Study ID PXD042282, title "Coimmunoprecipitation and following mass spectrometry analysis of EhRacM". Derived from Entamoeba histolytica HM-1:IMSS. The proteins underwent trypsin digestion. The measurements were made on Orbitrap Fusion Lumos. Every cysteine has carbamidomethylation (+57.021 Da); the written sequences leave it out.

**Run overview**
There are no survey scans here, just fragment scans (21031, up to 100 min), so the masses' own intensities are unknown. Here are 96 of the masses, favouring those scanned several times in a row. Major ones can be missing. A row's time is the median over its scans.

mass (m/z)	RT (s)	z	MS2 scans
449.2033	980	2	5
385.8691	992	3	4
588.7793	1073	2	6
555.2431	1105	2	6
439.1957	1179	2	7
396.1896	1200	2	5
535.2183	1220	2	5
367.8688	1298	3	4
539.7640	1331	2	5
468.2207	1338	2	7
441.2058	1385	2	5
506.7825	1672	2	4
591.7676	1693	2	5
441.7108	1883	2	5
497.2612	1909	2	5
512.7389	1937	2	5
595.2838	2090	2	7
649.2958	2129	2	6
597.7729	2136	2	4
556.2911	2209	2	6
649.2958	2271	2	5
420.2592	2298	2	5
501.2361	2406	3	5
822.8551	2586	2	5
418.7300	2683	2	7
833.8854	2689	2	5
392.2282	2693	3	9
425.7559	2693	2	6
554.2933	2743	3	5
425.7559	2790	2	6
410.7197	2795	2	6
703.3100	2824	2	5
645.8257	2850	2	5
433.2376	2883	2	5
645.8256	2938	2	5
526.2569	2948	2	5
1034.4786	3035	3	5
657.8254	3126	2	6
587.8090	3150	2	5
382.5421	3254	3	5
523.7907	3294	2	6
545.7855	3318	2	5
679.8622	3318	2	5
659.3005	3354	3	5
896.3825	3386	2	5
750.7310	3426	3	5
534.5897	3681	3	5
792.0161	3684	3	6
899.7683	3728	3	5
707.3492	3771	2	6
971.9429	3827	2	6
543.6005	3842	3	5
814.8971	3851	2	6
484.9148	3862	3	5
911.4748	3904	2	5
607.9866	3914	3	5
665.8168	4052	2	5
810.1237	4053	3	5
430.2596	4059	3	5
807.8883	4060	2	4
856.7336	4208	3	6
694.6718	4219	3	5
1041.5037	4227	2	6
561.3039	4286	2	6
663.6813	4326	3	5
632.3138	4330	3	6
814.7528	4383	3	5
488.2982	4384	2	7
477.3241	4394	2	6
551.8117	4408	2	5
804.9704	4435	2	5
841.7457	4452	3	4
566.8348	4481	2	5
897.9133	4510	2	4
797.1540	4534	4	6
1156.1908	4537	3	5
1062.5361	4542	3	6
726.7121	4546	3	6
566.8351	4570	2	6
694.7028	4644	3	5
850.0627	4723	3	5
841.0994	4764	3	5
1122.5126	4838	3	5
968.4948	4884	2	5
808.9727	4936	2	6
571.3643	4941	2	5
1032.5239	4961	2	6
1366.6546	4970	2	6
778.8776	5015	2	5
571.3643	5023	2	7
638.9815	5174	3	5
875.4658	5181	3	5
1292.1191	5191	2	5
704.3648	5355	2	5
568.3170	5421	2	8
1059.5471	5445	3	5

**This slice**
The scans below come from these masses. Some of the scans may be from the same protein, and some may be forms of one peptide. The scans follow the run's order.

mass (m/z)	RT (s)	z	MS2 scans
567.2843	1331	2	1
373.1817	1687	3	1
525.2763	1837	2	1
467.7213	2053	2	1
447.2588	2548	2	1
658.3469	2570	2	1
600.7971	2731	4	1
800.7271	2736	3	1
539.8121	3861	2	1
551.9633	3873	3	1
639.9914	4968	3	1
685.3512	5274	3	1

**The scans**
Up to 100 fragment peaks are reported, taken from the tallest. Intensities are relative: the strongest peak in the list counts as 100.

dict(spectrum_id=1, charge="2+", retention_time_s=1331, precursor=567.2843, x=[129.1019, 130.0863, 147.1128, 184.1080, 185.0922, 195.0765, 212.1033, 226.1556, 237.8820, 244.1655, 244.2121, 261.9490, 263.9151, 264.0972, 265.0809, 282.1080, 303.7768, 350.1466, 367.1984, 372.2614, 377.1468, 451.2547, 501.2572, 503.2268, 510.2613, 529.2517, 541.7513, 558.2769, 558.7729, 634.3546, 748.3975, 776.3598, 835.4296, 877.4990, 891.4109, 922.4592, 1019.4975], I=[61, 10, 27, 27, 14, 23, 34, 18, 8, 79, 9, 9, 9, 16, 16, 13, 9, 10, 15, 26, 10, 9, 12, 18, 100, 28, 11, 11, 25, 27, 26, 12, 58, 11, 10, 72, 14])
Candidates:
  NPSSNFDKPK	99%
Source protein: Uncharacterized protein (EHI_142210, C4LW65)
Peak identities:
y1	147.1128
y2	244.1655
y3	372.2614
y5	634.3546
y6	748.3975
y7	835.4296
y8	922.4592
y9(2+)	510.2613
b2	212.1033
y1-H2O	129.1019
y1-NH3	130.0863
y2-H2O	226.1556
y9-H2O(2+)	501.2572
b2-NH3	195.0765
b3-NH3	282.1080
a2	184.1080
p-H2O(2+)	558.2769
p-NH3(2+)	558.7729
int(PS)	185.0922
int(NFD)	377.1468

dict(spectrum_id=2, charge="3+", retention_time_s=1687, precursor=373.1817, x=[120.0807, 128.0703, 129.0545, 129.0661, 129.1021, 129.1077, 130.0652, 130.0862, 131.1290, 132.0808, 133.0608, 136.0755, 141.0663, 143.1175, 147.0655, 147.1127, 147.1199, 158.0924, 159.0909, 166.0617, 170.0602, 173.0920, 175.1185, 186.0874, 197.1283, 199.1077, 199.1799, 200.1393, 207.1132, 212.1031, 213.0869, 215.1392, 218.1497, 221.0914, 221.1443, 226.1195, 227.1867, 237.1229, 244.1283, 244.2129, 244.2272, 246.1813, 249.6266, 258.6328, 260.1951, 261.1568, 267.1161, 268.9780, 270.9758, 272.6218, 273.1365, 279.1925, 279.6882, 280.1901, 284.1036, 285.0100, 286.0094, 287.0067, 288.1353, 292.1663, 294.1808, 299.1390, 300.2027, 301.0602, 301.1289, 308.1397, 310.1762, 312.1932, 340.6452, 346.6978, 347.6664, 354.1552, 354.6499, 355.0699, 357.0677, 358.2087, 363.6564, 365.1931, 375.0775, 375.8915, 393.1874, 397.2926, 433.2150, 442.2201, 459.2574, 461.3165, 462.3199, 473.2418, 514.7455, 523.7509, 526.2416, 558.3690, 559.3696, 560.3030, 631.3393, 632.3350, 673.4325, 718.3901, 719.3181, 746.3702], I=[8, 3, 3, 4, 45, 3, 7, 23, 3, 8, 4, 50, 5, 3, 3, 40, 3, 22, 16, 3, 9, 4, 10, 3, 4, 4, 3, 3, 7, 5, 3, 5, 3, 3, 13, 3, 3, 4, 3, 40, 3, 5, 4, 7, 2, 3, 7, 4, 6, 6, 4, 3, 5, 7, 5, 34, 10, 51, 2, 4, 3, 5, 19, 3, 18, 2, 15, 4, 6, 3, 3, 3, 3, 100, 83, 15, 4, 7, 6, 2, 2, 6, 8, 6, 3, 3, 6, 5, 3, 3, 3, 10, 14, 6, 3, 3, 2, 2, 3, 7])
Candidates:
  AYHTATYYK	99%
Source protein: Protein kinase, putative (EHI_140320, C4M480)
Peak identities:
y1	147.1127
y2	310.1762
y3	473.2418
y3(2+)	237.1229
y6	746.3702
y7(2+)	442.2201
y8(2+)	523.7509
y1-H2O	129.1021
y1-NH3	130.0862
y2-H2O	292.1663
y7-H2O(2+)	433.2150
y8-H2O(2+)	514.7455
b3-H2O	354.1552
b5-H2O	526.2416
a2	207.1132
imm Y	136.0755

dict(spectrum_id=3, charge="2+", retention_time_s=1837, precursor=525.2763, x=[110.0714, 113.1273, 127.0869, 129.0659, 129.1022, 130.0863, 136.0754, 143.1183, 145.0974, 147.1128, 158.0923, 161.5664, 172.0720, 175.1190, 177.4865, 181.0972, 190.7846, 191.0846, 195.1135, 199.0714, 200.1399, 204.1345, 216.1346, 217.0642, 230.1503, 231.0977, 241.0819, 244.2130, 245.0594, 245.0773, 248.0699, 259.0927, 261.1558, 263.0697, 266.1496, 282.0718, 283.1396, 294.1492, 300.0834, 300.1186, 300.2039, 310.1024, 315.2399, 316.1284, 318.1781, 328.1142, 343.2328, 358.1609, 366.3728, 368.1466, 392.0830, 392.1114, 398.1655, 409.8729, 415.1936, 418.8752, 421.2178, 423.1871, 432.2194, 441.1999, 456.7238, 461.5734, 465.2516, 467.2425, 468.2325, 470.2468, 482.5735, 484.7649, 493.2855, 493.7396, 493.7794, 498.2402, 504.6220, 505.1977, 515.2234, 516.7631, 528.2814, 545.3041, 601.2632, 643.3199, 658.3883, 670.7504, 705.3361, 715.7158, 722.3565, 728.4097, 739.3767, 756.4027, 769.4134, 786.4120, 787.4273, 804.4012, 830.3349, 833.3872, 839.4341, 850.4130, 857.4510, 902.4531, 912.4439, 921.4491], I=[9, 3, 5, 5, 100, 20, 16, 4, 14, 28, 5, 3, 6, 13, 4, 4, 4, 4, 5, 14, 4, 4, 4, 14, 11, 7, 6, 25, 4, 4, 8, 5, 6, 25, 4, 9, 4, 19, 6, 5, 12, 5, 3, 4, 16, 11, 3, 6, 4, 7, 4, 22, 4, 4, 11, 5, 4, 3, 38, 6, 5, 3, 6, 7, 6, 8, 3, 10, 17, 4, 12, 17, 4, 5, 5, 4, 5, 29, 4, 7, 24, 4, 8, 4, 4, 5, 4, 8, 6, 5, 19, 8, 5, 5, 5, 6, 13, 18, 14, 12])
Candidates:
  KAQEWIM[Oxidation]K	99%
Source protein: Uncharacterized protein (EHI_142210, C4LW65)
Peak identities:
y1	147.1128
y2	294.1492
y5	722.3565
y6	850.4130
y7	921.4491
b2	200.1399
b5	643.3199
b6	756.4027
y1-H2O	129.1022
y1-NH3	130.0863
y2-CH4SO	230.1503
y3-CH4SO	343.2328
y6-CH4SO	786.4120
y6-NH3	833.3872
y7-CH4SO	857.4510
b6-NH3	739.3767
a3	300.2039
a6	728.4097
p-NH3(2+)	516.7631
Likely co-fragmented peptide: M[Oxidation]DELINGNK (2+, m/z 525.25): y2 261.1558, b2 263.0697, y3 318.1781, b3 392.1114, y4 432.2194, b4 505.1977, y5 545.3041, y6 658.3883, y7 787.4273, y8 902.4531

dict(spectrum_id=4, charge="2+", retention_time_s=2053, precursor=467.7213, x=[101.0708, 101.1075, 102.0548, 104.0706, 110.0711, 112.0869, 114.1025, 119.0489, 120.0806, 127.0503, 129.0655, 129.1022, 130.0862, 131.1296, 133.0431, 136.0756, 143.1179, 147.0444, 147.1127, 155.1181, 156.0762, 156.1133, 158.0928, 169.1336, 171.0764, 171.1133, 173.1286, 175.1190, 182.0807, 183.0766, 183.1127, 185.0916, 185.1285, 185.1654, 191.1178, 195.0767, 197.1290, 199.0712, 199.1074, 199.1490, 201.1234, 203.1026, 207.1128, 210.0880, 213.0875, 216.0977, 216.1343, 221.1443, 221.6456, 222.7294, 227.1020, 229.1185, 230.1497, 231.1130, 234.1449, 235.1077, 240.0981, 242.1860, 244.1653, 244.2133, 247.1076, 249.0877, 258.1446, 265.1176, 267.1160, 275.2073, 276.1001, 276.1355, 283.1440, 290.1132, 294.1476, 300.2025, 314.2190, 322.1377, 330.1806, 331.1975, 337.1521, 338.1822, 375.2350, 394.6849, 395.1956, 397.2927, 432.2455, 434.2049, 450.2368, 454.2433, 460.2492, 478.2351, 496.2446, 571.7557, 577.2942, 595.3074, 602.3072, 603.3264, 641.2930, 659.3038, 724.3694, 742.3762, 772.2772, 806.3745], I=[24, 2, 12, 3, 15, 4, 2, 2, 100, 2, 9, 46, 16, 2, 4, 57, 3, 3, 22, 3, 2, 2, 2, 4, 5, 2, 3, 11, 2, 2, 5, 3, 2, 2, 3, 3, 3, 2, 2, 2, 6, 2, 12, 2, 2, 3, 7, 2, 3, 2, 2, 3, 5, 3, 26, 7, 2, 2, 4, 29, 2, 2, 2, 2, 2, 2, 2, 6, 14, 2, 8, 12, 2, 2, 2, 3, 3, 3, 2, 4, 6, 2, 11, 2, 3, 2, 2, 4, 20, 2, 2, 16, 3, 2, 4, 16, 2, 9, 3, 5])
Candidates:
  GAFYTTM[Oxidation]K	99%
Source protein: DNA-directed RNA polymerase subunit beta (EHI_186020, C4MAB3)
Peak identities:
y1	147.1127
y2	294.1476
y3	395.1956
y4	496.2446
y5	659.3038
y6	806.3745
b2	129.0655
b3	276.1355
b6	641.2930
y1-H2O	129.1022
y1-NH3	130.0862
y2-CH4SO	230.1497
y3-CH4SO	331.1975
y4-CH4SO	432.2455
y4-H2O	478.2351
y5-CH4SO	595.3074
y6-CH4SO	742.3762
y6-H2O(2+)	394.6849
a2	101.0708
int(TT-H2O)	185.0916
int(TT)	203.1026
int(YT-H2O)	247.1076
int(TM[Oxidation])	249.0877
int(YT)	265.1176
imm K	101.1075
imm F	120.0806
imm Y	136.0756

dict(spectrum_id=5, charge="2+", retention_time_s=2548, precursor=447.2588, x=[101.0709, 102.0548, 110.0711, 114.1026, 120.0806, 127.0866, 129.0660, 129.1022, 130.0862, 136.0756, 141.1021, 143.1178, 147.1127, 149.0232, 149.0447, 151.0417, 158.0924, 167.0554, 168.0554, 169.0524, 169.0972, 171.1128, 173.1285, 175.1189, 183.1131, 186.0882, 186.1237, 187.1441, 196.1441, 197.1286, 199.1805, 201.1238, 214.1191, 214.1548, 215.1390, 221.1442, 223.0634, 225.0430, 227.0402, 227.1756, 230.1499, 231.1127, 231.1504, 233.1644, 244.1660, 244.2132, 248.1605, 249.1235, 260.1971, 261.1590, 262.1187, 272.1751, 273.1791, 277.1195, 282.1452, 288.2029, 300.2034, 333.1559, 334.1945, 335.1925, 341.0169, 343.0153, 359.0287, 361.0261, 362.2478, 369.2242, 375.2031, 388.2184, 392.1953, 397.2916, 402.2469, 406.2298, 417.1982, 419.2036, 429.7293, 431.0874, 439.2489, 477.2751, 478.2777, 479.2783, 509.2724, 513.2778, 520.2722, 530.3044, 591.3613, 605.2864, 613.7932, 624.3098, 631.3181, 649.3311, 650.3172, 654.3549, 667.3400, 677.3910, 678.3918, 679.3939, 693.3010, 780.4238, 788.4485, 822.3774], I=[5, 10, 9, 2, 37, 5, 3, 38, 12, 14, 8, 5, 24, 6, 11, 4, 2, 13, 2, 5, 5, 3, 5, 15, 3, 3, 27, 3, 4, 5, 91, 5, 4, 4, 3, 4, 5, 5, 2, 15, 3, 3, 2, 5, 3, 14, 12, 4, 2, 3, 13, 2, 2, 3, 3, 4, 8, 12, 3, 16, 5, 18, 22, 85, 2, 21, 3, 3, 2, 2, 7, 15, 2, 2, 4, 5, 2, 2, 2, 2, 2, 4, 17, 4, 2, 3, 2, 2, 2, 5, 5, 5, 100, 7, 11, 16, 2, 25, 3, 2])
Candidates:
  IIFNASTK	99%
Source protein: Uncharacterized protein (EHI_142210, C4LW65)
Peak identities:
y1	147.1127
y2	248.1605
y3	335.1925
y4	406.2298
y5	520.2722
y6	667.3400
y7	780.4238
b2	227.1756
y1-H2O	129.1022
y1-NH3	130.0862
y2-H2O	230.1499
y4-H2O	388.2184
y6-H2O	649.3311
y6-NH3	650.3172
a2	199.1805
int(FNA)	333.1559
int(IFN)	375.2031
imm F	120.0806

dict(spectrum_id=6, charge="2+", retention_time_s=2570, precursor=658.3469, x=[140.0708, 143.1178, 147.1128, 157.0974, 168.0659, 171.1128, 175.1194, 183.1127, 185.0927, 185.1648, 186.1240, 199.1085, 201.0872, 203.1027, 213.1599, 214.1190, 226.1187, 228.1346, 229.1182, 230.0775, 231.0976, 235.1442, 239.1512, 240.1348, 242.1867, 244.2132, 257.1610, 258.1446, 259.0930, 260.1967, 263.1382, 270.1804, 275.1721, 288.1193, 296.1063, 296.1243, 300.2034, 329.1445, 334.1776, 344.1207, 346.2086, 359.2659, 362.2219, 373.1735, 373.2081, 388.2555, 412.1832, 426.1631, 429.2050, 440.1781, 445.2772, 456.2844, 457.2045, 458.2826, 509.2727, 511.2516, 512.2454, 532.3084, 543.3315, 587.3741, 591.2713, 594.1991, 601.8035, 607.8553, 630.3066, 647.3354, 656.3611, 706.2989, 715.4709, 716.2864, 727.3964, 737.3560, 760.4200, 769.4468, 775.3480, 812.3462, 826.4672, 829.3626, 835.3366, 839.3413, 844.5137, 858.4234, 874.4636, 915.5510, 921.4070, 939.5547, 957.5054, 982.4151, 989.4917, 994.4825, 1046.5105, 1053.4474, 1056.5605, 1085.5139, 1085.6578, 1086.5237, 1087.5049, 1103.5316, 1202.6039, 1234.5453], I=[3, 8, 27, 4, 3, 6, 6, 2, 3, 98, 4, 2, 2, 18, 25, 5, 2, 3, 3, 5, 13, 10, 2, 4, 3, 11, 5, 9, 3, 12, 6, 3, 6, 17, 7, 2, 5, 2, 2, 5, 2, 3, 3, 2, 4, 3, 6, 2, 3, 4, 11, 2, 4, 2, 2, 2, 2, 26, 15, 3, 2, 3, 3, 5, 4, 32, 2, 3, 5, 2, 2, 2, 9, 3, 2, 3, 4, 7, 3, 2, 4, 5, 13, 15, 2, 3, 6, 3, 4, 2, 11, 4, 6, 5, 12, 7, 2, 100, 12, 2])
Candidates:
  IVGGDNIDSGLQK	99%
Source protein: DNA-directed RNA polymerase subunit beta (EHI_186020, C4MAB3)
Peak identities:
y1	147.1128
y2	275.1721
y3	388.2555
y4	445.2772
y5	532.3084
y6	647.3354
y7	760.4200
y8	874.4636
y9	989.4917
y10	1046.5105
y11	1103.5316
y12	1202.6039
y12(2+)	601.8035
b2	213.1599
b3	270.1804
y2-H2O	257.1610
y2-NH3	258.1446
y6-NH3	630.3066
y11-H2O	1085.5139
a2	185.1648
a3	242.1867
int(GL-CO)	143.1178
int(VG)	157.0974
int(GL)	171.1128
int(VGG)	214.1190
int(NI)	228.1346
int(ID)	229.1182
int(DN)	230.0775
int(VGGD)	329.1445
int(GGDN)	344.1207
int(IDSG)	373.1735
Likely co-fragmented peptide: TEGLAEKEVVLK (2+, m/z 658.38): b2 231.0976, y2 260.1967, b3 288.1193, y3 359.2659, y5 587.3741, y6 715.4709, y7 844.5137, b8 858.4234, y8 915.5510, b10 1056.5605, y10 1085.6578

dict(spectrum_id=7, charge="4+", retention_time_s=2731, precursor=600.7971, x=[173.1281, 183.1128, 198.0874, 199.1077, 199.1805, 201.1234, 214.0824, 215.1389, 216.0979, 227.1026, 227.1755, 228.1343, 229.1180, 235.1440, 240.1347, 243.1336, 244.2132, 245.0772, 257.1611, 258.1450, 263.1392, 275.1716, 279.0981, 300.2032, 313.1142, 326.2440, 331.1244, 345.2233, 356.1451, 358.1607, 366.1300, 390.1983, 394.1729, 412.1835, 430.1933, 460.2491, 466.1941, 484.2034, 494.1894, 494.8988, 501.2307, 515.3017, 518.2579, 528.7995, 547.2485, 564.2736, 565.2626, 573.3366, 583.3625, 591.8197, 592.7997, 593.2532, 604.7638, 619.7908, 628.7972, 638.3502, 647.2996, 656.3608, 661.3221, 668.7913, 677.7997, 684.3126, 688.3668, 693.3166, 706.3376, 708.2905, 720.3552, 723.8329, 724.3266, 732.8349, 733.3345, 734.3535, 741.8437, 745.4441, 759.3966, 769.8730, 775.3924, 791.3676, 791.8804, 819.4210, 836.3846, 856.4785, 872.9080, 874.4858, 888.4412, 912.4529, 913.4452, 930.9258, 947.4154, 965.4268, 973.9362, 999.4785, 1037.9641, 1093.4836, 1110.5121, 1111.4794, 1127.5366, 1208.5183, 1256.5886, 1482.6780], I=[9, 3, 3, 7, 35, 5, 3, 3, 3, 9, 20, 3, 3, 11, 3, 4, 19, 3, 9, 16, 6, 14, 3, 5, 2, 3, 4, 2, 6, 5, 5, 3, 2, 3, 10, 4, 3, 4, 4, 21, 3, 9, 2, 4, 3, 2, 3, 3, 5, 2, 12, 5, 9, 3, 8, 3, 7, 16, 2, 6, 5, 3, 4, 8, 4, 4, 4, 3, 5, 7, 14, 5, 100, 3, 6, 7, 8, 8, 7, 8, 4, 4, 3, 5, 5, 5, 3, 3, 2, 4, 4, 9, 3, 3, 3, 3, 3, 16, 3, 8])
Candidates:
  LIVGASDYVPEEQSHKEQDQK	99%
Source protein: Uncharacterized protein (EHI_142210, C4LW65)
Peak identities:
y2	275.1716
y3	390.1983
y4	518.2579
y5	647.2996
y6	775.3924
y7	912.4529
y8	999.4785
y9	1127.5366
y9(2+)	564.2736
y10	1256.5886
y10(2+)	628.7972
y11(2+)	693.3166
y12	1482.6780
y12(2+)	741.8437
y12(3+)	494.8988
y14(2+)	872.9080
y16(2+)	973.9362
y18(2+)	1037.9641
b2	227.1755
b3	326.2440
b7	656.3608
b8	819.4210
y2-H2O	257.1611
y2-NH3	258.1450
y4-NH3	501.2307
y9-NH3	1110.5121
y10-H2O(2+)	619.7908
y11-H2O(2+)	684.3126
y12-H2O(2+)	732.8349
y12-NH3(2+)	733.3345
y16-NH3(2+)	965.4268
b7-H2O	638.3502
a2	199.1805
int(QS-H2O)	198.0874
int(PE-CO)	199.1077
int(QS)	216.0979
int(PE)	227.1026
int(VGA)	228.1343
int(YV-CO)	235.1440
int(YV)	263.1392
int(DY)	279.0981
int(GASD)	331.1244
int(PEE)	356.1451
int(SDY)	366.1300
int(PEEQ)	484.2034
int(PEEQSH)	708.2905

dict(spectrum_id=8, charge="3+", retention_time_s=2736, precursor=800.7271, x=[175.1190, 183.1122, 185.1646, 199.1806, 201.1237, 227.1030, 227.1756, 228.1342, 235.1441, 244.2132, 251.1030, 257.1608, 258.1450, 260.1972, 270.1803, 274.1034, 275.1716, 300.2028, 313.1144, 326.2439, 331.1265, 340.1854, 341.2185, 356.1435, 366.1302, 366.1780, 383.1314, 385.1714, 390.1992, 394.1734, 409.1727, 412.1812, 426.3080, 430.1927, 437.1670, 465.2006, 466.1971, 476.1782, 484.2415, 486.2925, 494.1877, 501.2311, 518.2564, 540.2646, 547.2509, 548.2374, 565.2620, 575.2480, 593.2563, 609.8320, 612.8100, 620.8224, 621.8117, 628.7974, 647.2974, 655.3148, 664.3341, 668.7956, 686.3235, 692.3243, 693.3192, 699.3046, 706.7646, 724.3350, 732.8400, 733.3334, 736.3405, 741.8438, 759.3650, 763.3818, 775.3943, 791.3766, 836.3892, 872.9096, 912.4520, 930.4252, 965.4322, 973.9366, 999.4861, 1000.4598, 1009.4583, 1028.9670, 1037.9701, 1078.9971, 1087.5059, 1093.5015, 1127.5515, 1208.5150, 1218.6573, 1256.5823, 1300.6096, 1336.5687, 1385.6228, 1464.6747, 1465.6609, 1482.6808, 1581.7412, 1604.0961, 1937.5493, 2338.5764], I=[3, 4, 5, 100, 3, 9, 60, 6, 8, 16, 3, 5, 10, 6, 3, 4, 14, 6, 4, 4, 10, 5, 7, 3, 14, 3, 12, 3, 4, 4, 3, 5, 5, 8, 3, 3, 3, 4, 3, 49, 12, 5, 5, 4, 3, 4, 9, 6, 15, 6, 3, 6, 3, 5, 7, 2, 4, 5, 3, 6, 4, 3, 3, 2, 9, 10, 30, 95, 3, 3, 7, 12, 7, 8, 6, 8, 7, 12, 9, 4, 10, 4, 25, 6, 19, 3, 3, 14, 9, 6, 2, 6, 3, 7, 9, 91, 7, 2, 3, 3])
Same neutral mass as scan 7, at another charge and at about the same time. Shared peaks include that scan's y10, y10(2+), y11(2+), y12, y12(2+), y14(2+), y16(2+) and y18(2+).
Candidates:
  LIVGASDYVPEEQSHKEQDQK	99%
Source protein: Uncharacterized protein (EHI_142210, C4LW65)
Peak identities:
y2	275.1716
y3	390.1992
y4	518.2564
y5	647.2974
y6	775.3943
y7	912.4520
y8	999.4861
y9	1127.5515
y10	1256.5823
y10(2+)	628.7974
y11	1385.6228
y11(2+)	693.3192
y12	1482.6808
y12(2+)	741.8438
y13	1581.7412
y13(2+)	791.3766
y14(2+)	872.9096
y15(2+)	930.4252
y16(2+)	973.9366
y17(2+)	1009.4583
y18(2+)	1037.9701
y19(2+)	1087.5059
b2	227.1756
b3	326.2439
y2-H2O	257.1608
y2-NH3	258.1450
y4-NH3	501.2311
y12-H2O	1464.6747
y12-NH3	1465.6609
y12-H2O(2+)	732.8400
y12-NH3(2+)	733.3334
y16-NH3(2+)	965.4322
y17-H2O(2+)	1000.4598
y18-H2O(2+)	1028.9670
y19-NH3(2+)	1078.9971
a2	199.1806
int(PE)	227.1030
int(VGA)	228.1342
int(IVG)	270.1803
int(ASD)	274.1034
int(GASD)	331.1265
int(IVGA)	341.2185
int(PEE)	356.1435
int(SDY)	366.1302
int(ASDY)	437.1670
int(SDYV)	465.2006

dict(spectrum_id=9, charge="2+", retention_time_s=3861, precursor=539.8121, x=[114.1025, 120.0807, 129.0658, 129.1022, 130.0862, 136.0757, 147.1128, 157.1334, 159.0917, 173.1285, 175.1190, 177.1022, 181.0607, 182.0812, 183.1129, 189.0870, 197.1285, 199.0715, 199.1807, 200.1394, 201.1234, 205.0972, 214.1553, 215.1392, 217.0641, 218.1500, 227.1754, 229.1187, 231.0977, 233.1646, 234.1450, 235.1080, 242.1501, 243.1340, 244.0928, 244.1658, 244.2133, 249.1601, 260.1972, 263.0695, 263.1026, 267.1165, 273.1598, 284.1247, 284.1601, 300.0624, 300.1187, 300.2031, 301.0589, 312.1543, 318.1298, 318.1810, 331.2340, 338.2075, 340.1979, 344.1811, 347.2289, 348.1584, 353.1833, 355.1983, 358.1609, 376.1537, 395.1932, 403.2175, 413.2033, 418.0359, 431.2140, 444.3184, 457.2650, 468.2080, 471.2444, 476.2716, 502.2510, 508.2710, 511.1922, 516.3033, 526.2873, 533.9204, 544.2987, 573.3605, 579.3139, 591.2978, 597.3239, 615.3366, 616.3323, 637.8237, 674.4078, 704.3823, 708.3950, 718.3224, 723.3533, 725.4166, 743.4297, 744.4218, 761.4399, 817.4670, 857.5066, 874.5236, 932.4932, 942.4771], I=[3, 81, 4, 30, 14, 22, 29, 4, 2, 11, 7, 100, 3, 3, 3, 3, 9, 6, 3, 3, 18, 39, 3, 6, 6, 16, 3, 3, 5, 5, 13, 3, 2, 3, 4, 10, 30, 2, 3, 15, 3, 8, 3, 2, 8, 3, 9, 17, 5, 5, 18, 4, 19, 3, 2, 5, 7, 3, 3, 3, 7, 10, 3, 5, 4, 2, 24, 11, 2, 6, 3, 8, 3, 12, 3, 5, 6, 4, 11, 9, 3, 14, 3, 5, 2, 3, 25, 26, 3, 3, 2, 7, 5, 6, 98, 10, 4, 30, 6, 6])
Candidates:
  GFISTEILAK	99%
Source protein: Uncharacterized protein (EHI_142210, C4LW65)
Peak identities:
y1	147.1128
y2	218.1500
y3	331.2340
y4	444.3184
y5	573.3605
y6	674.4078
y7	761.4399
y8	874.5236
b2	205.0972
b3	318.1810
y1-H2O	129.1022
y1-NH3	130.0862
y2-H2O	200.1394
y2-NH3	201.1234
y7-H2O	743.4297
a2	177.1022
int(ST)	189.0870
int(IL-CO)	199.1807
int(EI-CO)	215.1392
int(IL)	227.1754
int(TE)	231.0977
int(EI)	243.1340
int(STE-H2O)	300.1187
int(STE)	318.1298
int(TEI)	344.1811
int(ISTE)	431.2140
int(TEIL)	457.2650
imm F	120.0807

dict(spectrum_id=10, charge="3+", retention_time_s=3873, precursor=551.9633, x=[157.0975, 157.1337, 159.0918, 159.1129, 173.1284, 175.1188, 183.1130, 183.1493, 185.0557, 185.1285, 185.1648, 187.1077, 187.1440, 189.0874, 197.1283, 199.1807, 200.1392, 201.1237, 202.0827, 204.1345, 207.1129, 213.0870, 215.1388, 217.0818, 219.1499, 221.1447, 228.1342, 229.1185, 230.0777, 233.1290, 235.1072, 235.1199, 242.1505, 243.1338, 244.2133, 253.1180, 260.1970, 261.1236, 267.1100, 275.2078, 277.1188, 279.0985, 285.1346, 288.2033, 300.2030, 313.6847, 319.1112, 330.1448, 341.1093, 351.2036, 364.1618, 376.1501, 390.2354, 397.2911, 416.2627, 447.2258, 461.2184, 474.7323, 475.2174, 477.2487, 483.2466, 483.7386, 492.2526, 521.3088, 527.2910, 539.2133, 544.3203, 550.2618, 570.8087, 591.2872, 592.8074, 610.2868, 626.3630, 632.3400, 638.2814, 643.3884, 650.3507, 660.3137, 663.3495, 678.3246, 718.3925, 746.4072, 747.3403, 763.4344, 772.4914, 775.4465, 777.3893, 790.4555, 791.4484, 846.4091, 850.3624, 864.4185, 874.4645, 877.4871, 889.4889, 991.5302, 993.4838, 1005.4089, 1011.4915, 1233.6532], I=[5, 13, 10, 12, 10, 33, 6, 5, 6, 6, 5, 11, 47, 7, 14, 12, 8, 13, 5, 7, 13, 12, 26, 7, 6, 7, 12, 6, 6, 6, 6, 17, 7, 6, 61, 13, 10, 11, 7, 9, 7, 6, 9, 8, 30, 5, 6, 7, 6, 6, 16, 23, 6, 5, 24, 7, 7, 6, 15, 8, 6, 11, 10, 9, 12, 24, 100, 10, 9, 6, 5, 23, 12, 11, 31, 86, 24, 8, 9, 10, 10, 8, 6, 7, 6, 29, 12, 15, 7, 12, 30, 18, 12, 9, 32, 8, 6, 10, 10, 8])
Candidates:
  VSPHEINSFVQQLR	99%
Source protein: DNA-directed RNA polymerase subunit beta (EHI_186020, C4MAB3)
Peak identities:
y1	175.1188
y2	288.2033
y3	416.2627
y4	544.3203
y5	643.3884
y6	790.4555
y7	877.4871
y8	991.5302
y10	1233.6532
b2	187.1077
b5	550.2618
b6	663.3495
b7	777.3893
b8	864.4185
b9	1011.4915
y4-NH3	527.2910
y5-NH3	626.3630
y5-NH3(2+)	313.6847
b8-H2O	846.4091
b9-H2O	993.4838
a2	159.1129
int(PHE)	364.1618
int(PHEI)	477.2487
int(PHEIN)	591.2872
int(PHEINS)	678.3246

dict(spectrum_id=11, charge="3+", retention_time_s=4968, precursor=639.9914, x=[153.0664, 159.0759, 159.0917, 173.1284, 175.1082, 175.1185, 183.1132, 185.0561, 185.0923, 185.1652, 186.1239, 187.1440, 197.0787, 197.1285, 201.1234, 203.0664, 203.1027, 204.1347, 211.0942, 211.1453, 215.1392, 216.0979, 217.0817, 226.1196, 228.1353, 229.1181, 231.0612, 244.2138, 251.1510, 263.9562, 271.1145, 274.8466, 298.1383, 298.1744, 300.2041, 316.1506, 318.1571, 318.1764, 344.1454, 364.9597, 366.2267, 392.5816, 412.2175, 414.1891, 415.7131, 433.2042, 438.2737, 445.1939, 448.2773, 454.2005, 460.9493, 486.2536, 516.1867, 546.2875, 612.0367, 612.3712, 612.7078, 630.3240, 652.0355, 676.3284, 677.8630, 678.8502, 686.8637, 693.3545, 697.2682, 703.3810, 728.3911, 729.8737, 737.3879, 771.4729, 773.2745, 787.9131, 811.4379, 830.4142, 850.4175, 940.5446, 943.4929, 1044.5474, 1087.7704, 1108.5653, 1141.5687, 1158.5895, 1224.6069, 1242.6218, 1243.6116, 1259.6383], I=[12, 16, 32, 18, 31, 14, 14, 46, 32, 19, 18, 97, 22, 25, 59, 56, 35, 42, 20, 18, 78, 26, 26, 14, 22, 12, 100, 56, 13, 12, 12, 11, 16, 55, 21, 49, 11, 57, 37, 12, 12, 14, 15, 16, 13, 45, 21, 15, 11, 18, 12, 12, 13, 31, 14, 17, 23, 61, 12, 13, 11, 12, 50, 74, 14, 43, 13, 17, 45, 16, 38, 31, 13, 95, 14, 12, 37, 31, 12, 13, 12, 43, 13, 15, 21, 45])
Candidates:
  DDITTLTNTLHFLDNGK	99%
Source protein: DNA-directed RNA polymerase subunit beta (EHI_186020, C4MAB3)
Peak identities:
y2	204.1347
y3	318.1764
y4	433.2042
y5	546.2875
y6	693.3545
y7	830.4142
y7(2+)	415.7131
y8	943.4929
y9	1044.5474
y10	1158.5895
y11	1259.6383
y11(2+)	630.3240
y12(2+)	686.8637
y13(2+)	737.3879
y14(2+)	787.9131
b2	231.0612
b3	344.1454
b4	445.1939
y2-H2O	186.1239
y6-NH3	676.3284
y10-NH3	1141.5687
y11-NH3	1242.6218
y12-H2O(2+)	677.8630
a2	203.0664
a3	316.1506
int(TT-CO)	175.1082
int(TT-H2O)	185.0923
int(IT-CO)	187.1440
int(IT-H2O)	197.1285
int(DI-CO)	201.1234
int(TT)	203.1027
int(IT)	215.1392
int(TN)	216.0979
int(DI)	229.1181
int(LH)	251.1510

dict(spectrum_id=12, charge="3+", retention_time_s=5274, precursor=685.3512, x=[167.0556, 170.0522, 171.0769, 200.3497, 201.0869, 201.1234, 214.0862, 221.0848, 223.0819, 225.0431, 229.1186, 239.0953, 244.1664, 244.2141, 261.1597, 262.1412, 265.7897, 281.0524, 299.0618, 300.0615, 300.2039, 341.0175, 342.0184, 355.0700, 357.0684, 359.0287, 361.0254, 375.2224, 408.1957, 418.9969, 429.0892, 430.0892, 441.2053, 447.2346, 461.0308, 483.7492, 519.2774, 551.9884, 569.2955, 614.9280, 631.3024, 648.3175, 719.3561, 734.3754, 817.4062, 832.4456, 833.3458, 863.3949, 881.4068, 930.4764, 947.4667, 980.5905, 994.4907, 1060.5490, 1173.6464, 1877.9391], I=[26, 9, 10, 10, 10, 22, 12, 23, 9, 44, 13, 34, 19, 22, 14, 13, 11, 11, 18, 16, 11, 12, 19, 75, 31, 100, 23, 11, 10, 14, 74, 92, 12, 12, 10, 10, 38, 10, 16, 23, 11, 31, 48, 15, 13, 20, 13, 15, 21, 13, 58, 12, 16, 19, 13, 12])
Candidates:
  EKDTIFM[Oxidation]ILDLAEGSLDK	99%
Source protein: Protein kinase, putative (EHI_140320, C4M480)
Peak identities:
y2	262.1412
y3	375.2224
y5	519.2774
y6	648.3175
y7	719.3561
y8	832.4456
y9	947.4667
y10	1060.5490
y11	1173.6464
b6	734.3754
b7	881.4068
b7(2+)	441.2053
b8	994.4907
y6-NH3	631.3024
b5-H2O	569.2955
b7-CH4SO	817.4062
b7-H2O	863.3949
int(IFM[Oxidation])	408.1957

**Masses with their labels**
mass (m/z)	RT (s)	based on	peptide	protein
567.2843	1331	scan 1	NPSSNFDKPK	Uncharacterized protein (C4LW65)
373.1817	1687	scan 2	AYHTATYYK	Protein kinase, putative (C4M480)
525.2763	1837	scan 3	KAQEWIM[Oxidation]K	Uncharacterized protein (C4LW65)
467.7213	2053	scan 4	GAFYTTM[Oxidation]K	DNA-directed RNA polymerase subunit beta (C4MAB3)
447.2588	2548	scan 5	IIFNASTK	Uncharacterized protein (C4LW65)
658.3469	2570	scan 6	IVGGDNIDSGLQK	DNA-directed RNA polymerase subunit beta (C4MAB3)
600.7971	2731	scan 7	LIVGASDYVPEEQSHKEQDQK	Uncharacterized protein (C4LW65)
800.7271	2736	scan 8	LIVGASDYVPEEQSHKEQDQK	Uncharacterized protein (C4LW65)
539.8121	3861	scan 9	GFISTEILAK	Uncharacterized protein (C4LW65)
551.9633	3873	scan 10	VSPHEINSFVQQLR	DNA-directed RNA polymerase subunit beta (C4MAB3)
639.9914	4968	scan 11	DDITTLTNTLHFLDNGK	DNA-directed RNA polymerase subunit beta (C4MAB3)
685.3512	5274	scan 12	EKDTIFM[Oxidation]ILDLAEGSLDK	Protein kinase, putative (C4M480)

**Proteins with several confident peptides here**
- Scans 1, 3, 5, 7, 8 and 9: 5 peptides of Uncharacterized protein (EHI_142210, C4LW65). These scans cover residues 13-22, 42-62, 119-128, 151-158 and 191-198 of its 209 residues.
- Scans 2 and 12: 2 peptides of Protein kinase, putative (EHI_140320, C4M480). These scans cover residues 87-95 and 502-519 of its 731 residues.
- Scans 4, 6, 10 and 11: 4 peptides of DNA-directed RNA polymerase subunit beta (EHI_186020, C4MAB3). These scans cover residues 190-206, 455-462, 546-559 and 829-841 of its 1106 residues.